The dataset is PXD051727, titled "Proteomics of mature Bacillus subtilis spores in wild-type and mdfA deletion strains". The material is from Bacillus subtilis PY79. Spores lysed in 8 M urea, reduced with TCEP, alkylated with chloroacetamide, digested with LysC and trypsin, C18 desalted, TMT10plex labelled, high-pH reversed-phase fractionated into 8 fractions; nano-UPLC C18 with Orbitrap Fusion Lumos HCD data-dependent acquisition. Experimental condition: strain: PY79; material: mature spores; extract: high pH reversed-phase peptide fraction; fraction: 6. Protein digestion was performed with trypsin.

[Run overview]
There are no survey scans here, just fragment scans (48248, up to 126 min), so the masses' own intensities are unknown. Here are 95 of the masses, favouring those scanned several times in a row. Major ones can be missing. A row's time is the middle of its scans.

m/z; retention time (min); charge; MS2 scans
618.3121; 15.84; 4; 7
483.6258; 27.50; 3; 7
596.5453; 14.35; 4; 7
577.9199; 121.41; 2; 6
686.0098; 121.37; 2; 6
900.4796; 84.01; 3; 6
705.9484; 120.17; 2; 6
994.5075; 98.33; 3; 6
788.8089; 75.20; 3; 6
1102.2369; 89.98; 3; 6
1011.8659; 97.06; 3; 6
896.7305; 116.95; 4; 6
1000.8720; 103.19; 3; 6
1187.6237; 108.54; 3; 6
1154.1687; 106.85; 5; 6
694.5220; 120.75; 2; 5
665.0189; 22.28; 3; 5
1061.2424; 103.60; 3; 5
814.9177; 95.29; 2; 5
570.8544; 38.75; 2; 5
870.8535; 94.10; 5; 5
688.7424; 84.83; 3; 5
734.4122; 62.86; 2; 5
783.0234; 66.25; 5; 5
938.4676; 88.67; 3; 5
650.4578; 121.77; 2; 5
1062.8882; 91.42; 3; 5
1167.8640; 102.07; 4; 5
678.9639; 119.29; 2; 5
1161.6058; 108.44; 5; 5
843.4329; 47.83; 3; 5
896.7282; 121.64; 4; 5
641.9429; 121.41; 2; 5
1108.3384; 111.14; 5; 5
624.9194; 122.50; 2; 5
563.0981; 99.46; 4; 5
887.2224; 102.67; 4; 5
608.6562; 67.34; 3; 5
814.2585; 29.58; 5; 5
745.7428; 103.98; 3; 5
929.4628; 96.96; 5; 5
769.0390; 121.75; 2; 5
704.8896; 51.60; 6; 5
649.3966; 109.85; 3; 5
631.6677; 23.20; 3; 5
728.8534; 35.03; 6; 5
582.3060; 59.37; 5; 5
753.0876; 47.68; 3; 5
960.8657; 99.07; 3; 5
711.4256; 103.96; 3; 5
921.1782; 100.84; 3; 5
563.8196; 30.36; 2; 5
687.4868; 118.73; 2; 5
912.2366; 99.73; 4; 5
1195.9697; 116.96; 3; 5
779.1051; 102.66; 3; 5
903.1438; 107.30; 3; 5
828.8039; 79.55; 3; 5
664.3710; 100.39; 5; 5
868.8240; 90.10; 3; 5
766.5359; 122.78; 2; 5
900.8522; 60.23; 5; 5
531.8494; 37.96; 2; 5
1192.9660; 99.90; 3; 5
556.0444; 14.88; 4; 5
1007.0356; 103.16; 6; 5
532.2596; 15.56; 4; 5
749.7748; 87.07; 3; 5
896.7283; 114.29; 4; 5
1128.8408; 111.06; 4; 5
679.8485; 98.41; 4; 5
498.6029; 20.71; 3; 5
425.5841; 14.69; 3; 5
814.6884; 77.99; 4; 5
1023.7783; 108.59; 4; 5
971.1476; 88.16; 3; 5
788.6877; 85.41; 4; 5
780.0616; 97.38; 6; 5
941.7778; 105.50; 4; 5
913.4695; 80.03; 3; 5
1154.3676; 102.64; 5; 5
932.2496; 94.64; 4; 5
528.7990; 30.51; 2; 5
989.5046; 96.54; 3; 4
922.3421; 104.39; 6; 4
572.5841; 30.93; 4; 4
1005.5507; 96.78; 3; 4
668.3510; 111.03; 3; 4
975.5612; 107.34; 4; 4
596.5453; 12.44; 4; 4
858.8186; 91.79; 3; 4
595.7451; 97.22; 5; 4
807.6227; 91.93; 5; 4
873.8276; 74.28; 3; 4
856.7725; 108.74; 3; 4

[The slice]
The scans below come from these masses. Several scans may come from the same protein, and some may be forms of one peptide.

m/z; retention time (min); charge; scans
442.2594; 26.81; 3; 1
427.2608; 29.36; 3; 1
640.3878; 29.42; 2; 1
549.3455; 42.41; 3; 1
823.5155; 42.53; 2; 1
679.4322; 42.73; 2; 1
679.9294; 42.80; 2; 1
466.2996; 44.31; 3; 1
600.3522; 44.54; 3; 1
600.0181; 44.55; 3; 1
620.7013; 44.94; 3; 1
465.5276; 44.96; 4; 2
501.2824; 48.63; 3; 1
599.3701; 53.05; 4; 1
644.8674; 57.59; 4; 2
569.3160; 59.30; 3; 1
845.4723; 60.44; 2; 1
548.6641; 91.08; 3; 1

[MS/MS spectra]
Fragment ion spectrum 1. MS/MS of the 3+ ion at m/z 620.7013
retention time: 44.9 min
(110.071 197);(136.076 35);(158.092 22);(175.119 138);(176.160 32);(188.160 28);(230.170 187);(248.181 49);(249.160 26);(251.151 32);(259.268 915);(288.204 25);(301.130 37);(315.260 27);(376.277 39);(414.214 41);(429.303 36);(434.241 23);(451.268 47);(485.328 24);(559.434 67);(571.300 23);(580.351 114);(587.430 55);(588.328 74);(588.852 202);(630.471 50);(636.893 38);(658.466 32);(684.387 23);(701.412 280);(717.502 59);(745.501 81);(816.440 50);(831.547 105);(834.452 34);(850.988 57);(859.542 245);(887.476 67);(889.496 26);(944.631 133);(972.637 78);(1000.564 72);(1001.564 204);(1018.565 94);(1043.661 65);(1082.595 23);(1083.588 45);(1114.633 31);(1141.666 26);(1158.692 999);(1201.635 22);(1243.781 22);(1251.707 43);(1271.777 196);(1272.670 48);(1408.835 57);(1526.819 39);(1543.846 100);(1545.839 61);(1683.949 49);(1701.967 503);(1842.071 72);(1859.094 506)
Annotation:
175.119,y(1)
288.204,y(2)
451.268,y(3)
588.328,y(4)
701.412,y(5)
816.440,y(6)
887.476,y(7)
1000.564,y(8)
1201.635,y(10)
1272.670,y(11)
587.430,b(1)
658.466,b(2)
745.501,b(3)
859.542,b(4)
1043.661,b(6)
1158.692,b(7)
1271.777,b(8)
1408.835,b(9)
158.092,y(1)-NH3
434.241,y(3)-NH3
571.300,y(4)-NH3
684.387,y(5)-NH3
1141.666,b(7)-NH3
559.434,a(1)
630.471,a(2)
717.502,a(3)
831.547,a(4)
1243.781,a(8)
1859.094,precursor
251.151,internal-IH
301.130,internal-HY
414.214,internal-IHY
110.071,immonium H
136.076,immonium Y
230.170,cleaved tag
1001.564,y(8) M+1
Proposed peptide: (+229.16)-K(+229.16)ASNLADIHYIR as its M+1 isotope (0.99)

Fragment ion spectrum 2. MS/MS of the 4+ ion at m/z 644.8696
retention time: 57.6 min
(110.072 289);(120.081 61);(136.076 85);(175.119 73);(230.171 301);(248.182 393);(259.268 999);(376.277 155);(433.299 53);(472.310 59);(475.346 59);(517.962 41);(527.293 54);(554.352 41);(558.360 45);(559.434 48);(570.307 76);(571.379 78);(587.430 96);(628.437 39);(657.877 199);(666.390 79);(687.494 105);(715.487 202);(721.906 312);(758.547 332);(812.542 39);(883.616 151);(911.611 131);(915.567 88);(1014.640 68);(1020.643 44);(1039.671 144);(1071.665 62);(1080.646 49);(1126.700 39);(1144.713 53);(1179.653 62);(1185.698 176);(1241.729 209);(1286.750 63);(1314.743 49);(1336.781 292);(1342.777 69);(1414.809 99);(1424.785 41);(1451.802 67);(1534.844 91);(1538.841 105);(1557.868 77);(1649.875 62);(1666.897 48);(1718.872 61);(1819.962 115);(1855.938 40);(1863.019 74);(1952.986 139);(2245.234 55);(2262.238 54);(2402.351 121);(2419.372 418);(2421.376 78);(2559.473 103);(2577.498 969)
Annotation: nothing assigned
Proposed peptide: not identified

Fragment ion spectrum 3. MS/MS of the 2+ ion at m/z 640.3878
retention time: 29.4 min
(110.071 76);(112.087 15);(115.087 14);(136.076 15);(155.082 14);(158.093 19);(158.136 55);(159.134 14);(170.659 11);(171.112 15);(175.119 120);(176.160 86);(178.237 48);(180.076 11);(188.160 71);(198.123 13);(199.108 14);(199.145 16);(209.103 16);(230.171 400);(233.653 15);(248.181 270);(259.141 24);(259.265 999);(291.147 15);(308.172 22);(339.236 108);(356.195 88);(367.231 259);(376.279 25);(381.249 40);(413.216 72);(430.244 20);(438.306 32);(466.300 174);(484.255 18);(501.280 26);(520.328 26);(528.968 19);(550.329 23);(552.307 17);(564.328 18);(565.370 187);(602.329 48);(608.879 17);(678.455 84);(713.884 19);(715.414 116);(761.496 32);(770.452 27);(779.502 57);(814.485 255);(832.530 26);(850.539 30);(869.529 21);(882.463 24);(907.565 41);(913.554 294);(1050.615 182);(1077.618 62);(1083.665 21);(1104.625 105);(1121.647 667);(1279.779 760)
Annotation:
175.119,y(1)
430.244,y(4)
501.280,y(5)
602.329,y(6)
715.414,y(7)
814.485,y(8)
913.554,y(9)
367.231,b(1)
466.300,b(2)
565.370,b(3)
678.455,b(4)
779.502,b(5)
850.539,b(6)
907.565,b(7)
158.093,y(1)-NH3
259.141,y(2)-NH3
356.195,y(3)-NH3
413.216,y(4)-NH3
484.255,y(5)-NH3
761.496,b(5)-H2O
381.249,b(5)-H2O^2
832.530,b(6)-H2O
339.236,a(1)
438.306,a(2)
1279.779,precursor
110.071,immonium H
112.087,immonium R-NH3
230.171,cleaved tag
Proposed peptide: (+229.16)-HVVITAGPTR (0.99)

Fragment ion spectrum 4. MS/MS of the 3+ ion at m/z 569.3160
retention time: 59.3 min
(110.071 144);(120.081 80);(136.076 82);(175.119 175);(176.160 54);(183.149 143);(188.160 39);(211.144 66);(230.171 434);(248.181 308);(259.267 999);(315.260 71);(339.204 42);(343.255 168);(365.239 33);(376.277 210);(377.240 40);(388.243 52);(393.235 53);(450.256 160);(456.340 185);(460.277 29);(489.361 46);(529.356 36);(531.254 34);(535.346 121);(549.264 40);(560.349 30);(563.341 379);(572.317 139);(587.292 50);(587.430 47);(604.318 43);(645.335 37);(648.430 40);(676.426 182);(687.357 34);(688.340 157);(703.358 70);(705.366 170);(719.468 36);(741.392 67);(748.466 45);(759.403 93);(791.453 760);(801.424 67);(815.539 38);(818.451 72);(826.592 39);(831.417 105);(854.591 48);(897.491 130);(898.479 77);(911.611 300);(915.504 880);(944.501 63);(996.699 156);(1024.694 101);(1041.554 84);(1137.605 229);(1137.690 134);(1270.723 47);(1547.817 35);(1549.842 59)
Annotation:
175.119,y(1)
388.243,y(3)
604.318,y(5)
705.366,y(6)
818.451,y(7)
915.504,y(8)
572.317,y(10)^2
393.235,b(1)
450.256,b(2)
563.341,b(3)
676.426,b(4)
791.453,b(5)
587.292,y(5)-NH3
687.357,y(6)-H2O
688.340,y(6)-NH3
801.424,y(7)-NH3
897.491,y(8)-H2O
898.479,y(8)-NH3
365.239,a(1)
535.346,a(3)
648.430,a(4)
183.149,internal-PL-CO
211.144,internal-PL
136.076,immonium Y
230.171,cleaved tag
Proposed peptide: (+229.16)-YGIIDPLTSEGRR (0.90)

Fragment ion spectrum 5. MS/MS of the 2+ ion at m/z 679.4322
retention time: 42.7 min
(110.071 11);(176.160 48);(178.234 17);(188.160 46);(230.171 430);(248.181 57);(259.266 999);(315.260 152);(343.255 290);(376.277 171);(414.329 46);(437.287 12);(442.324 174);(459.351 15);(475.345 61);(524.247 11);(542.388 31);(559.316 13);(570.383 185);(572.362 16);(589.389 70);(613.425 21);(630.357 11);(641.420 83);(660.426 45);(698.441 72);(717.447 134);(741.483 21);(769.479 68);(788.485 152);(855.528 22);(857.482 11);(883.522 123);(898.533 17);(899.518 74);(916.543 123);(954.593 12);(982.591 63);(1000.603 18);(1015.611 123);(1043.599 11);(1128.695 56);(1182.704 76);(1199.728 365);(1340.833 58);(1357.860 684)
Annotation:
376.277,y(1)
475.345,y(2)
589.389,y(3)
660.426,y(4)
717.447,y(5)
788.485,y(6)
916.543,y(7)
1015.611,y(8)
343.255,b(1)
442.324,b(2)
570.383,b(3)
641.420,b(4)
698.441,b(5)
769.479,b(6)
883.522,b(7)
982.591,b(8)
572.362,y(3)-NH3
899.518,y(7)-NH3
315.260,a(1)
414.329,a(2)
542.388,a(3)
613.425,a(4)
741.483,a(6)
855.528,a(7)
954.593,a(8)
1357.860,precursor
230.171,cleaved tag
Proposed peptide: (+229.16)-LVQAGANVK(+229.16) (0.99)

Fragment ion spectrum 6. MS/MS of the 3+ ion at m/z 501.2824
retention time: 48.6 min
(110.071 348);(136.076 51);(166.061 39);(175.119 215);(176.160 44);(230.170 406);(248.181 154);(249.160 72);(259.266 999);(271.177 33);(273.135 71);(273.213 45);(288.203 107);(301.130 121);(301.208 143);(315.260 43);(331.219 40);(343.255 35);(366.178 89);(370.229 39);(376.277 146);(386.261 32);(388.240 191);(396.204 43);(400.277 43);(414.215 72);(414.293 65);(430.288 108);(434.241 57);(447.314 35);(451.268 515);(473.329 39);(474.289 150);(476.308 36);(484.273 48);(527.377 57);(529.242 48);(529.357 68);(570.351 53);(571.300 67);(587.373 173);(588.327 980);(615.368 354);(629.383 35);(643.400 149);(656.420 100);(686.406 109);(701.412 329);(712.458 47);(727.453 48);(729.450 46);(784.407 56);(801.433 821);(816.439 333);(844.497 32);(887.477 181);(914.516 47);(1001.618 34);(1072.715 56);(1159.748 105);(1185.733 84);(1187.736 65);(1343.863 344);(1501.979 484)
Annotation:
175.119,y(1)
288.203,y(2)
451.268,y(3)
588.327,y(4)
701.412,y(5)
816.439,y(6)
887.477,y(7)
301.208,b(1)
388.240,b(2)
615.368,b(4)
686.406,b(5)
801.433,b(6)
914.516,b(7)
271.177,y(2)-NH3
434.241,y(3)-NH3
571.300,y(4)-NH3
370.229,b(2)-H2O
484.273,b(3)-H2O
784.407,b(6)-NH3
273.213,a(1)
474.289,a(3)
587.373,a(4)
273.135,internal-HY-CO
301.130,internal-HY
366.178,internal-DIH
414.215,internal-IHY
529.242,internal-DIHY
110.071,immonium H
136.076,immonium Y
230.170,cleaved tag
Proposed peptide: (+229.16)-ASNLADIHYIR (0.99)

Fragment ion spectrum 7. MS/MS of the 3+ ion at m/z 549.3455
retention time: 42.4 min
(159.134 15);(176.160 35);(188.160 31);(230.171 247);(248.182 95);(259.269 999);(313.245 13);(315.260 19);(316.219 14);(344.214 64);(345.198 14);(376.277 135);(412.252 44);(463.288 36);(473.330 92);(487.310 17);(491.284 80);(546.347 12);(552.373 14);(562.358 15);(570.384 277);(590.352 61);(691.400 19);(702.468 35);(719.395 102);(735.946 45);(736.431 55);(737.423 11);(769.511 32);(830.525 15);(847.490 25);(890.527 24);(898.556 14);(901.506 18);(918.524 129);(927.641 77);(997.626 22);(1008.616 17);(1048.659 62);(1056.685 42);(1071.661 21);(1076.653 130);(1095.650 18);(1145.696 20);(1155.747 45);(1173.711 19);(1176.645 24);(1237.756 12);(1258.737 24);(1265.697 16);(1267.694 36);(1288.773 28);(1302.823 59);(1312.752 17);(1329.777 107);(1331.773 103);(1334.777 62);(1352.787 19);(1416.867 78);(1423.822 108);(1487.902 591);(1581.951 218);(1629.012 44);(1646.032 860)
Annotation:
376.277,y(1)
473.330,y(2)
570.384,y(3)
927.641,y(4)
1056.685,y(5)
1155.747,y(6)
1302.823,y(7)
344.214,b(1)
491.284,b(2)
590.352,b(3)
719.395,b(4)
1076.653,b(5)
1173.711,b(6)
552.373,y(3)-H2O
316.219,a(1)
463.288,a(2)
562.358,a(3)
691.400,a(4)
1048.659,a(5)
1646.032,precursor
230.171,cleaved tag
Proposed peptide: (+229.16)-NFVEK(+229.16)PPK(+229.16) (0.99)

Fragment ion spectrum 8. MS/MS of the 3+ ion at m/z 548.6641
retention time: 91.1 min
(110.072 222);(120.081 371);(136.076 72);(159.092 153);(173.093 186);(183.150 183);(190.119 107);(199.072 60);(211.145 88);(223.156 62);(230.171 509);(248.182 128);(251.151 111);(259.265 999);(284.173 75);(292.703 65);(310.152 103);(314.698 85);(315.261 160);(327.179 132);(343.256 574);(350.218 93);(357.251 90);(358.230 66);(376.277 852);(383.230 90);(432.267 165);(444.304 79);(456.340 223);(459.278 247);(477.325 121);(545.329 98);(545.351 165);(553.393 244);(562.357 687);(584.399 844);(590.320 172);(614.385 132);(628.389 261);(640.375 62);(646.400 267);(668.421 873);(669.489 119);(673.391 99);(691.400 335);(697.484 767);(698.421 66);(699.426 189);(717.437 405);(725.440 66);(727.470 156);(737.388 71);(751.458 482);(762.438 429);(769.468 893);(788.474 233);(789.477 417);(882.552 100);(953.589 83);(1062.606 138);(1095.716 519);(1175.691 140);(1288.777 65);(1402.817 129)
Annotation:
376.277,y(1)
562.357,y(2)
691.400,y(3)
762.438,y(4)
343.256,b(1)
553.393,b(3)
668.421,b(4)
769.468,b(5)
882.552,b(6)
953.589,b(7)
545.329,y(2)-NH3
673.391,y(3)-H2O
751.458,b(5)-H2O
315.261,a(1)
159.092,immonium W
230.171,cleaved tag
Proposed peptide: (+229.16)-LPIDTIAEWK(+229.16) (0.99)

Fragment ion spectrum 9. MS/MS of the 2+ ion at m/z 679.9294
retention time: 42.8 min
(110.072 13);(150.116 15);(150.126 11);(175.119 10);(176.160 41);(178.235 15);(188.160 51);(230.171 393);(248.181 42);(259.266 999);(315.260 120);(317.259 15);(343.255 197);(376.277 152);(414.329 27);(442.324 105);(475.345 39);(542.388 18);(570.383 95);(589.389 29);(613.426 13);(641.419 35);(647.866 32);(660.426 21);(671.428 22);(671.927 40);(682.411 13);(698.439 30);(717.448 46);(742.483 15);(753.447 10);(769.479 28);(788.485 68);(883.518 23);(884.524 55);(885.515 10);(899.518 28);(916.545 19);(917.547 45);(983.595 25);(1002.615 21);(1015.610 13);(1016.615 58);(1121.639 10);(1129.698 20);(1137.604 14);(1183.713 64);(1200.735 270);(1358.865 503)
Annotation:
376.277,y(1)
475.345,y(2)
589.389,y(3)
660.426,y(4)
717.448,y(5)
788.485,y(6)
916.545,y(7)
1015.610,y(8)
343.255,b(1)
442.324,b(2)
570.383,b(3)
641.419,b(4)
698.439,b(5)
769.479,b(6)
883.518,b(7)
899.518,y(7)-NH3
315.260,a(1)
414.329,a(2)
542.388,a(3)
613.426,a(4)
230.171,cleaved tag
884.524,b(7) M+1
917.547,y(7) M+1
1016.615,y(8) M+1
Proposed peptide: (+229.16)-LVQAGANVK(+229.16) as its M+1 isotope (0.99)

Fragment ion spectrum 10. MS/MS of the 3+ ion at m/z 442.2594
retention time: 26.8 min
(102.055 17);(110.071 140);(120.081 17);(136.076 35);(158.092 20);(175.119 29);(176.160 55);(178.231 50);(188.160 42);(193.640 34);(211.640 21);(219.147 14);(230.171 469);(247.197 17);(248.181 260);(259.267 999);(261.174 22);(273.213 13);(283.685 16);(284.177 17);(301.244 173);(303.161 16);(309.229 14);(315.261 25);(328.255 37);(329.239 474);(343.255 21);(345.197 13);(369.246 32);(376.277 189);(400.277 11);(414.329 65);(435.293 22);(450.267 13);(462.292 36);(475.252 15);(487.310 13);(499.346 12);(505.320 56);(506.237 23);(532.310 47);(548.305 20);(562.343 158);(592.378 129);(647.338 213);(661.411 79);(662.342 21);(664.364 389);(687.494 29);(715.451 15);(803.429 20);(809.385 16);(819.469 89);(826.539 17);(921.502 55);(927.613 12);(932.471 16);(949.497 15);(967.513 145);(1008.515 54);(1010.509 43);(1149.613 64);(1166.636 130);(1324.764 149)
Annotation:
376.277,y(1)
505.320,y(2)
562.343,y(3)
661.411,y(4)
193.640,b(1)^2
664.364,b(3)
949.497,b(6)
475.252,b(6)^2
487.310,y(2)-H2O
532.310,b(2)-NH3
647.338,b(3)-NH3
803.429,b(5)-NH3
932.471,b(6)-NH3
921.502,a(6)
1324.764,precursor
102.055,immonium E
136.076,immonium Y
230.171,cleaved tag
Proposed peptide: (+229.16)-RYDVGEK(+229.16) (0.99)

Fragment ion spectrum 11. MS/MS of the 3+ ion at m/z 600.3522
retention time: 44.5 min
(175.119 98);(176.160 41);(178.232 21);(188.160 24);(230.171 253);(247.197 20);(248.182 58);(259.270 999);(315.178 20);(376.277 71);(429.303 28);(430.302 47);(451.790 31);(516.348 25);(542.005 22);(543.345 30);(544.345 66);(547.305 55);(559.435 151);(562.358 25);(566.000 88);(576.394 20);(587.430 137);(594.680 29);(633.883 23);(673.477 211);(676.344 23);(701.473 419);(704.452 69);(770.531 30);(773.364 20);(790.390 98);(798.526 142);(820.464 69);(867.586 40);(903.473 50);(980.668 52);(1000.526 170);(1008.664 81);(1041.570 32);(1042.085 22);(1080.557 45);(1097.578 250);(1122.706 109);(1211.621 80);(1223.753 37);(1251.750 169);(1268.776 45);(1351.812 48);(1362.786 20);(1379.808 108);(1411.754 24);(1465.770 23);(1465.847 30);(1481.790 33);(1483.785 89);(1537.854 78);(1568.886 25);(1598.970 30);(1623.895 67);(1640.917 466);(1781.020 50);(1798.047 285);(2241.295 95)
Annotation:
175.119,y(1)
547.305,y(4)
676.344,y(5)
790.390,y(6)
903.473,y(7)
1000.526,y(8)
1097.578,y(9)
1211.621,y(10)
587.430,b(1)
701.473,b(2)
798.526,b(3)
1008.664,b(5)
1122.706,b(6)
1251.750,b(7)
1379.808,b(8)
773.364,y(6)-NH3
1080.557,y(9)-NH3
1362.786,b(8)-NH3
559.435,a(1)
673.477,a(2)
770.531,a(3)
980.668,a(5)
1223.753,a(7)
1351.812,a(8)
1798.047,precursor
230.171,cleaved tag
Proposed peptide: (+229.16)-K(+229.16)NPPINEQMLR as its M+1 isotope (0.99)

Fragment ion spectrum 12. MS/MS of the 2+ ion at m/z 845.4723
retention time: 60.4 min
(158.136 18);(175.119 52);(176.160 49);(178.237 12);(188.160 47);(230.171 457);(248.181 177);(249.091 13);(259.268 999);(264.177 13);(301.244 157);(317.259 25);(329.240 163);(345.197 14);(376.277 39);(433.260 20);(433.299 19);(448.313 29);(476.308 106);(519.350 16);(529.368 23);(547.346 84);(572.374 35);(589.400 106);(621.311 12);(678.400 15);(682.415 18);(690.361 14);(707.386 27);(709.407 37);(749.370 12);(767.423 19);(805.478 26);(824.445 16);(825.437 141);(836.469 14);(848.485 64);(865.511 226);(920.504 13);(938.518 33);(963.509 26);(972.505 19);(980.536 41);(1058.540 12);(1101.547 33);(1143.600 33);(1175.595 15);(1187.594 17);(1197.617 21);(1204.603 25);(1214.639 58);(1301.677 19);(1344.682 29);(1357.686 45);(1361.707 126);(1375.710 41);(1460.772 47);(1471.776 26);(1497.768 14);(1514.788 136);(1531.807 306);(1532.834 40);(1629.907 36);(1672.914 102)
Annotation:
175.119,y(1)
589.400,y(3)
865.511,y(5)
433.260,y(5)^2
980.536,y(6)
1143.600,y(7)
1214.639,y(8)
1361.707,y(9)
329.240,b(1)
476.308,b(2)
547.346,b(3)
825.437,b(5)
972.505,b(6)
1101.547,b(7)
572.374,y(3)-NH3
848.485,y(5)-NH3
963.509,y(6)-NH3
1197.617,y(8)-NH3
1344.682,y(9)-NH3
301.244,a(1)
448.313,a(2)
519.350,a(3)
836.469,precursor-H2O^2
230.171,cleaved tag
Proposed peptide: (+229.16)-VFAYDFEGK(+229.16)R (0.99)

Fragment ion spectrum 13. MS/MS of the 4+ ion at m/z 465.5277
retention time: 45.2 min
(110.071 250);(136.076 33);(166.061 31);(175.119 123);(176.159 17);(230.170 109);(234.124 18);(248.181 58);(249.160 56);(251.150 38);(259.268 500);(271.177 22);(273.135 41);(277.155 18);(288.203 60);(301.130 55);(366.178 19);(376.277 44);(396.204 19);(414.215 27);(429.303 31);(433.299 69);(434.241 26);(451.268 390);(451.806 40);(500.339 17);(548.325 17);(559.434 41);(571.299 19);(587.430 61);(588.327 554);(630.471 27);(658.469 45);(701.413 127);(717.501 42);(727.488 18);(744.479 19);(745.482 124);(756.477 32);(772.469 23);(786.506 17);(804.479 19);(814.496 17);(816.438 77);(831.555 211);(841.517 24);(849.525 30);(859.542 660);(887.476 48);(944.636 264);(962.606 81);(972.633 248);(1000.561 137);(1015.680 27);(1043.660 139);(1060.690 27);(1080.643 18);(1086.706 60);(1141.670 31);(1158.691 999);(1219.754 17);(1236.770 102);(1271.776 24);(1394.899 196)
Against scan 6, this peptide measures about 357.26 Da heavier. Shared peaks include scan 6's y(1), y(2), y(3), y(4), y(5), y(6) and y(7). Shifted by that mass: scan 6's b(1) to 658.469 (b(2) here), b(4) to 972.633 (b(5) here), b(5) to 1043.660 (b(6) here), b(6) to 1158.691 (b(7) here), b(7) to 1271.776 (b(8) here).
Annotation:
175.119,y(1)
288.203,y(2)
451.268,y(3)
588.327,y(4)
701.413,y(5)
816.438,y(6)
887.476,y(7)
1000.561,y(8)
587.430,b(1)
658.469,b(2)
859.542,b(4)
972.633,b(5)
1043.660,b(6)
1158.691,b(7)
1271.776,b(8)
271.177,y(2)-NH3
434.241,y(3)-NH3
571.299,y(4)-NH3
727.488,b(3)-H2O
1141.670,b(7)-NH3
559.434,a(1)
630.471,a(2)
717.501,a(3)
944.636,a(5)
249.160,internal-YI-CO
251.150,internal-IH
273.135,internal-HY-CO
277.155,internal-YI
301.130,internal-HY
366.178,internal-DIH
414.215,internal-IHY
110.071,immonium H
136.076,immonium Y
230.170,cleaved tag
Proposed peptide: (+229.16)-K(+229.16)ASNLADIHYIR (0.99)

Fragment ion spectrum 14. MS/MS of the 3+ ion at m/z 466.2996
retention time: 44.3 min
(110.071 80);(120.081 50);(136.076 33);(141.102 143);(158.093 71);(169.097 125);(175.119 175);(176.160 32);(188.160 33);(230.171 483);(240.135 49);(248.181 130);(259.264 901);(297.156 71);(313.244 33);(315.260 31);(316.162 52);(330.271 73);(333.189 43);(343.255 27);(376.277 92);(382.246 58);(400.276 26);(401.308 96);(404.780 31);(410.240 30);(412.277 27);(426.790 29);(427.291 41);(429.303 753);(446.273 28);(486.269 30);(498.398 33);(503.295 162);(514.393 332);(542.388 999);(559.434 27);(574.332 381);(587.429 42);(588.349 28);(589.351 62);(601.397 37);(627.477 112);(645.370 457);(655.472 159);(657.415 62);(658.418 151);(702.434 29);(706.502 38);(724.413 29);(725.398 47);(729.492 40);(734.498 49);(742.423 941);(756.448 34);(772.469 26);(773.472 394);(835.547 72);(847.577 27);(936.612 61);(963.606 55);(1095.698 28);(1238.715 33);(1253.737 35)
Annotation:
175.119,y(1)
333.189,y(3)
446.273,y(4)
503.295,y(5)
574.332,y(6)
645.370,y(7)
742.423,y(8)
429.303,b(2)
542.388,b(3)
655.472,b(4)
158.093,y(1)-NH3
316.162,y(3)-NH3
486.269,y(5)-NH3
724.413,y(8)-H2O
725.398,y(8)-NH3
330.271,a(1)
401.308,a(2)
514.393,a(3)
627.477,a(4)
141.102,internal-PA-CO
169.097,internal-PA
240.135,internal-PAA
297.156,internal-PAAG
410.240,internal-PAAGL
230.171,cleaved tag
Proposed peptide: K(+229.16)AIIPAAGLGTR (0.95) / (+229.16)-KAIIPAAGLGTR (0.05)
The doubt is over which residue is modified.

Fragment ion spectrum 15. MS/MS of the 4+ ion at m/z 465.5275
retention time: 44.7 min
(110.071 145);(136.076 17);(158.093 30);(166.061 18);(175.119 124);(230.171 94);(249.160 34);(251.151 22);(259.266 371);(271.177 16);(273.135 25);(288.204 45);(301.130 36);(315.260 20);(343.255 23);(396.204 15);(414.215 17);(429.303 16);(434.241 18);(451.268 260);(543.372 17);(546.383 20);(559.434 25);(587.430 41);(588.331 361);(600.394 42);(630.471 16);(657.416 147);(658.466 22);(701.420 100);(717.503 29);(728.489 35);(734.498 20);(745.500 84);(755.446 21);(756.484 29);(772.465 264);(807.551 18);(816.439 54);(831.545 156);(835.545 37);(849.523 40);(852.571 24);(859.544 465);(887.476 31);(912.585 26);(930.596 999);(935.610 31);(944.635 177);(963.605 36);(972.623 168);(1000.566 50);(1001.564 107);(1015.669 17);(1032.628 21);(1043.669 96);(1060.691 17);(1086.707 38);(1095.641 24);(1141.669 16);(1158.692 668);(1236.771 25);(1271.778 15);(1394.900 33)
The same precursor as scan 13. Recurring here: that scan's b(8), y(1), y(2), y(3), y(4), y(6), y(7) and y(8).
Annotation:
175.119,y(1)
288.204,y(2)
451.268,y(3)
588.331,y(4)
816.439,y(6)
887.476,y(7)
1000.566,y(8)
587.430,b(1)
658.466,b(2)
745.500,b(3)
859.544,b(4)
972.623,b(5)
1043.669,b(6)
1158.692,b(7)
1271.778,b(8)
158.093,y(1)-NH3
271.177,y(2)-NH3
434.241,y(3)-NH3
1141.669,b(7)-NH3
559.434,a(1)
630.471,a(2)
717.503,a(3)
831.545,a(4)
944.635,a(5)
1015.669,a(6)
251.151,internal-IH
273.135,internal-HY-CO
301.130,internal-HY
414.215,internal-IHY
110.071,immonium H
136.076,immonium Y
230.171,cleaved tag
Proposed peptide: (+229.16)-K(+229.16)ASNLADIHYIR (0.99)

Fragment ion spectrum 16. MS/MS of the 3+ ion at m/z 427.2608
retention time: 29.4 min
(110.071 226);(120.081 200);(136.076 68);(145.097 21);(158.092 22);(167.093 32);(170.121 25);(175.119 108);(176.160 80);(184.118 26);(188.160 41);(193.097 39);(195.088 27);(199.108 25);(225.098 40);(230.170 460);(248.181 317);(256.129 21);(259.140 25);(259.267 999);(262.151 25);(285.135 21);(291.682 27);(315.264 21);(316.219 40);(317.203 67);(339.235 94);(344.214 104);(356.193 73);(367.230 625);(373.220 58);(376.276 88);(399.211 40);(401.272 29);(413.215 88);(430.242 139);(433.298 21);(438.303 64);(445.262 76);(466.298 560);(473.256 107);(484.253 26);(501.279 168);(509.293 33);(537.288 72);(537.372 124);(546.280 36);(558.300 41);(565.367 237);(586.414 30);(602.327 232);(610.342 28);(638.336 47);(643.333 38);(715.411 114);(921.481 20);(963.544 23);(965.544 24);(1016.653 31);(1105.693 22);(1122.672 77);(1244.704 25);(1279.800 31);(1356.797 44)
The same neutral mass as scan 3, in a different charge state and at about the same time. Recurring here: that scan's b(1), b(2), b(3), y(1), y(4), y(5), y(6) and y(7).
Annotation:
175.119,y(1)
373.220,y(3)
430.242,y(4)
501.279,y(5)
602.327,y(6)
715.411,y(7)
367.230,b(1)
184.118,b(1)^2
466.298,b(2)
565.367,b(3)
158.092,y(1)-NH3
259.140,y(2)-NH3
356.193,y(3)-NH3
413.215,y(4)-NH3
484.253,y(5)-NH3
339.235,a(1)
438.303,a(2)
537.372,a(3)
199.108,internal-PT
256.129,internal-GPT
110.071,immonium H
230.170,cleaved tag
Proposed peptide: (+229.16)-HVVITAGPTR (0.99)

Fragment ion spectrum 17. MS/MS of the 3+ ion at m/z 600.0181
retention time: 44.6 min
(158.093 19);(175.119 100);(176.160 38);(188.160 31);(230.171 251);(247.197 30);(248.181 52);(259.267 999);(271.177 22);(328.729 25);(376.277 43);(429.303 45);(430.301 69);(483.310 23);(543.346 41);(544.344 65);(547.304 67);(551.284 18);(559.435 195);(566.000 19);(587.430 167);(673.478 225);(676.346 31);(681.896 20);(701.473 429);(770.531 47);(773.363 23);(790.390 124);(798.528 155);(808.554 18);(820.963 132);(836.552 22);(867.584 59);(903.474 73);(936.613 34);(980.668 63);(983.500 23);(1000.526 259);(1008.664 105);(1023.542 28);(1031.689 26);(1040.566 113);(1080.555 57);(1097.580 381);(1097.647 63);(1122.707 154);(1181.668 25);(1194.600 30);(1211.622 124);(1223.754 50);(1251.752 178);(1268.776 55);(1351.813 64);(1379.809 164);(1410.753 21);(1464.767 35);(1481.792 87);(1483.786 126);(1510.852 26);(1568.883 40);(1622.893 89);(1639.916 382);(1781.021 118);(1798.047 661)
Annotation:
175.119,y(1)
547.304,y(4)
676.346,y(5)
790.390,y(6)
903.474,y(7)
1000.526,y(8)
1097.580,y(9)
1211.622,y(10)
587.430,b(1)
701.473,b(2)
798.528,b(3)
1008.664,b(5)
1122.707,b(6)
1251.752,b(7)
1379.809,b(8)
1510.852,b(9)
158.093,y(1)-NH3
271.177,y(2)-NH3
773.363,y(6)-NH3
983.500,y(8)-NH3
1080.555,y(9)-NH3
1194.600,y(10)-NH3
681.896,b(8)-NH3^2
559.435,a(1)
673.478,a(2)
770.531,a(3)
980.668,a(5)
1223.754,a(7)
1351.813,a(8)
1798.047,precursor
551.284,internal-PPINE
230.171,cleaved tag
Proposed peptide: (+229.16)-K(+229.16)NPPINEQMLR (0.99)

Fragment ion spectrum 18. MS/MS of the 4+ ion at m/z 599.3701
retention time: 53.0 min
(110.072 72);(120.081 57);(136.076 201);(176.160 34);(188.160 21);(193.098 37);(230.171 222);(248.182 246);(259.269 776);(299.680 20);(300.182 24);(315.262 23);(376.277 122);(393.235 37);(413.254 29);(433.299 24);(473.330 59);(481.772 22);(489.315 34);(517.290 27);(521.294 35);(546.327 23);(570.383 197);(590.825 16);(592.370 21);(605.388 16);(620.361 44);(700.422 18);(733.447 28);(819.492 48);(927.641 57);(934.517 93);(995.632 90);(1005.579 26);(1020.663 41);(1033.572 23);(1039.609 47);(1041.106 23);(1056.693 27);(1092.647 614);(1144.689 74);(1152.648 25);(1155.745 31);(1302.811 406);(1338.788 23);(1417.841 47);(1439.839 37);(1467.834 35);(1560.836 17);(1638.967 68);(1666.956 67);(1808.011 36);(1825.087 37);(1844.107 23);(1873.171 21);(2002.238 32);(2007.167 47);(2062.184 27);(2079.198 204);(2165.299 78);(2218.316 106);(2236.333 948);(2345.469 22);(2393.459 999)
Compared with scan 7, this peptide measures about 748.44 Da heavier. Shared peaks include scan 7's y(1), y(2), y(3), y(4), y(5), y(6) and y(7). Shifted by that mass: that scan's b(1) to 1092.647 (b(5) here), b(3) to 1338.788 (b(7) here), b(4) to 1467.834 (b(8) here), b(5) to 1825.087 (b(9) here).
Annotation:
376.277,y(1)
473.330,y(2)
570.383,y(3)
927.641,y(4)
1056.693,y(5)
1155.745,y(6)
1302.811,y(7)
1417.841,y(8)
592.370,y(9)^3
2002.238,y(11)
393.235,b(1)
521.294,b(2)
620.361,b(3)
489.315,b(4)^2
1092.647,b(5)
1338.788,b(7)
1467.834,b(8)
1825.087,b(9)
700.422,y(8)-H2O^2
1439.839,a(8)
733.447,internal-FVEK(+229.16)
120.081,immonium F
136.076,immonium Y
230.171,cleaved tag
Proposed peptide: (+229.16)-YQVK(+229.16)N(+0.98)FVEK(+229.16)PPK(+229.16) (0.99)

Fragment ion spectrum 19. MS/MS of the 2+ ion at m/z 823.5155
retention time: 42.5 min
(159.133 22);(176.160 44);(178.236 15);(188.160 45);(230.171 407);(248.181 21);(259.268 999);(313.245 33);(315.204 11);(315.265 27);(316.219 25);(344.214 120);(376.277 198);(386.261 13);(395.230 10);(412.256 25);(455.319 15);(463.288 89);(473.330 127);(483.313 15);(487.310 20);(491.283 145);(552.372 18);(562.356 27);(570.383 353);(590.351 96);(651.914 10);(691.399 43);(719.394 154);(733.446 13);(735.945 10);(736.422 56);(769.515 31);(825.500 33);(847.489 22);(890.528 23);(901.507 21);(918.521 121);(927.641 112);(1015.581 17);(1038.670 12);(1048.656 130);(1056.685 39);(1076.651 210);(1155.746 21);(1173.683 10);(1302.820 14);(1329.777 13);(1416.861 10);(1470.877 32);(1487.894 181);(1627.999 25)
The same neutral mass as scan 7, in a different charge state and at about the same time. The peaks in common include that scan's b(5), y(1), y(2), y(3), y(4), y(5), y(6) and y(7).
Annotation:
376.277,y(1)
473.330,y(2)
570.383,y(3)
927.641,y(4)
1056.685,y(5)
1155.746,y(6)
1302.820,y(7)
651.914,y(7)^2
344.214,b(1)
491.283,b(2)
590.351,b(3)
719.394,b(4)
1076.651,b(5)
455.319,y(2)-H2O
552.372,y(3)-H2O
1038.670,y(5)-H2O
316.219,a(1)
463.288,a(2)
562.356,a(3)
691.399,a(4)
1048.656,a(5)
487.310,internal-EK(+229.16)
733.446,internal-FVEK(+229.16)
230.171,cleaved tag
Proposed peptide: (+229.16)-NFVEK(+229.16)PPK(+229.16) (0.99)

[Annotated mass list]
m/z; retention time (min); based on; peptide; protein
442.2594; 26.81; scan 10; (+229.16)-RYDVGEK(+229.16); gtaB
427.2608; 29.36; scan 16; (+229.16)-HVVITAGPTR; coaBC
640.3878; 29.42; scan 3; (+229.16)-HVVITAGPTR; coaBC
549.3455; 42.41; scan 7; (+229.16)-NFVEK(+229.16)PPK(+229.16); gtaB
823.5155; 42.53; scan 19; (+229.16)-NFVEK(+229.16)PPK(+229.16); gtaB
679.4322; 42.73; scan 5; (+229.16)-LVQAGANVK(+229.16); coaBC
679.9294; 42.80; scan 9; (+229.16)-LVQAGANVK(+229.16) as its M+1 isotope; coaBC
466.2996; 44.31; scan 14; K(+229.16)AIIPAAGLGTR (site uncertain); gtaB
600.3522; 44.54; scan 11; (+229.16)-K(+229.16)NPPINEQMLR as its M+1 isotope; yneF
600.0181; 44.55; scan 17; (+229.16)-K(+229.16)NPPINEQMLR; yneF
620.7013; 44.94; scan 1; (+229.16)-K(+229.16)ASNLADIHYIR as its M+1 isotope; gtaB
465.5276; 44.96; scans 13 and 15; (+229.16)-K(+229.16)ASNLADIHYIR; gtaB
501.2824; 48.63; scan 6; (+229.16)-ASNLADIHYIR; gtaB
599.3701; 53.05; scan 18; (+229.16)-YQVK(+229.16)N(+0.98)FVEK(+229.16)PPK(+229.16); gtaB
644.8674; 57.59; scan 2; no label; -
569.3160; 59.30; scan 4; (+229.16)-YGIIDPLTSEGRR; gtaB
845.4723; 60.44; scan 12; (+229.16)-VFAYDFEGK(+229.16)R; gtaB
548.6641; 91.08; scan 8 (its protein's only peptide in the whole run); (+229.16)-LPIDTIAEWK(+229.16); ydgI (rests on one peptide)

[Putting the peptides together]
- Scans 1, 4, 6, 7, 10, 12, 13, 14, 15, 18 and 19: 8 peptides of UTP--glucose-1-phosphate uridylyltransferase (gtaB, Q05852). These scans cover residues 6-17, 92-103, 170-194 and 243-258 of its 292 residues.
- Scans 3, 5, 9 and 16: 2 peptides of Coenzyme A biosynthesis bifunctional protein CoaBC (coaBC, O35033). These scans cover residues 27-35 and 191-200 of its 406 residues.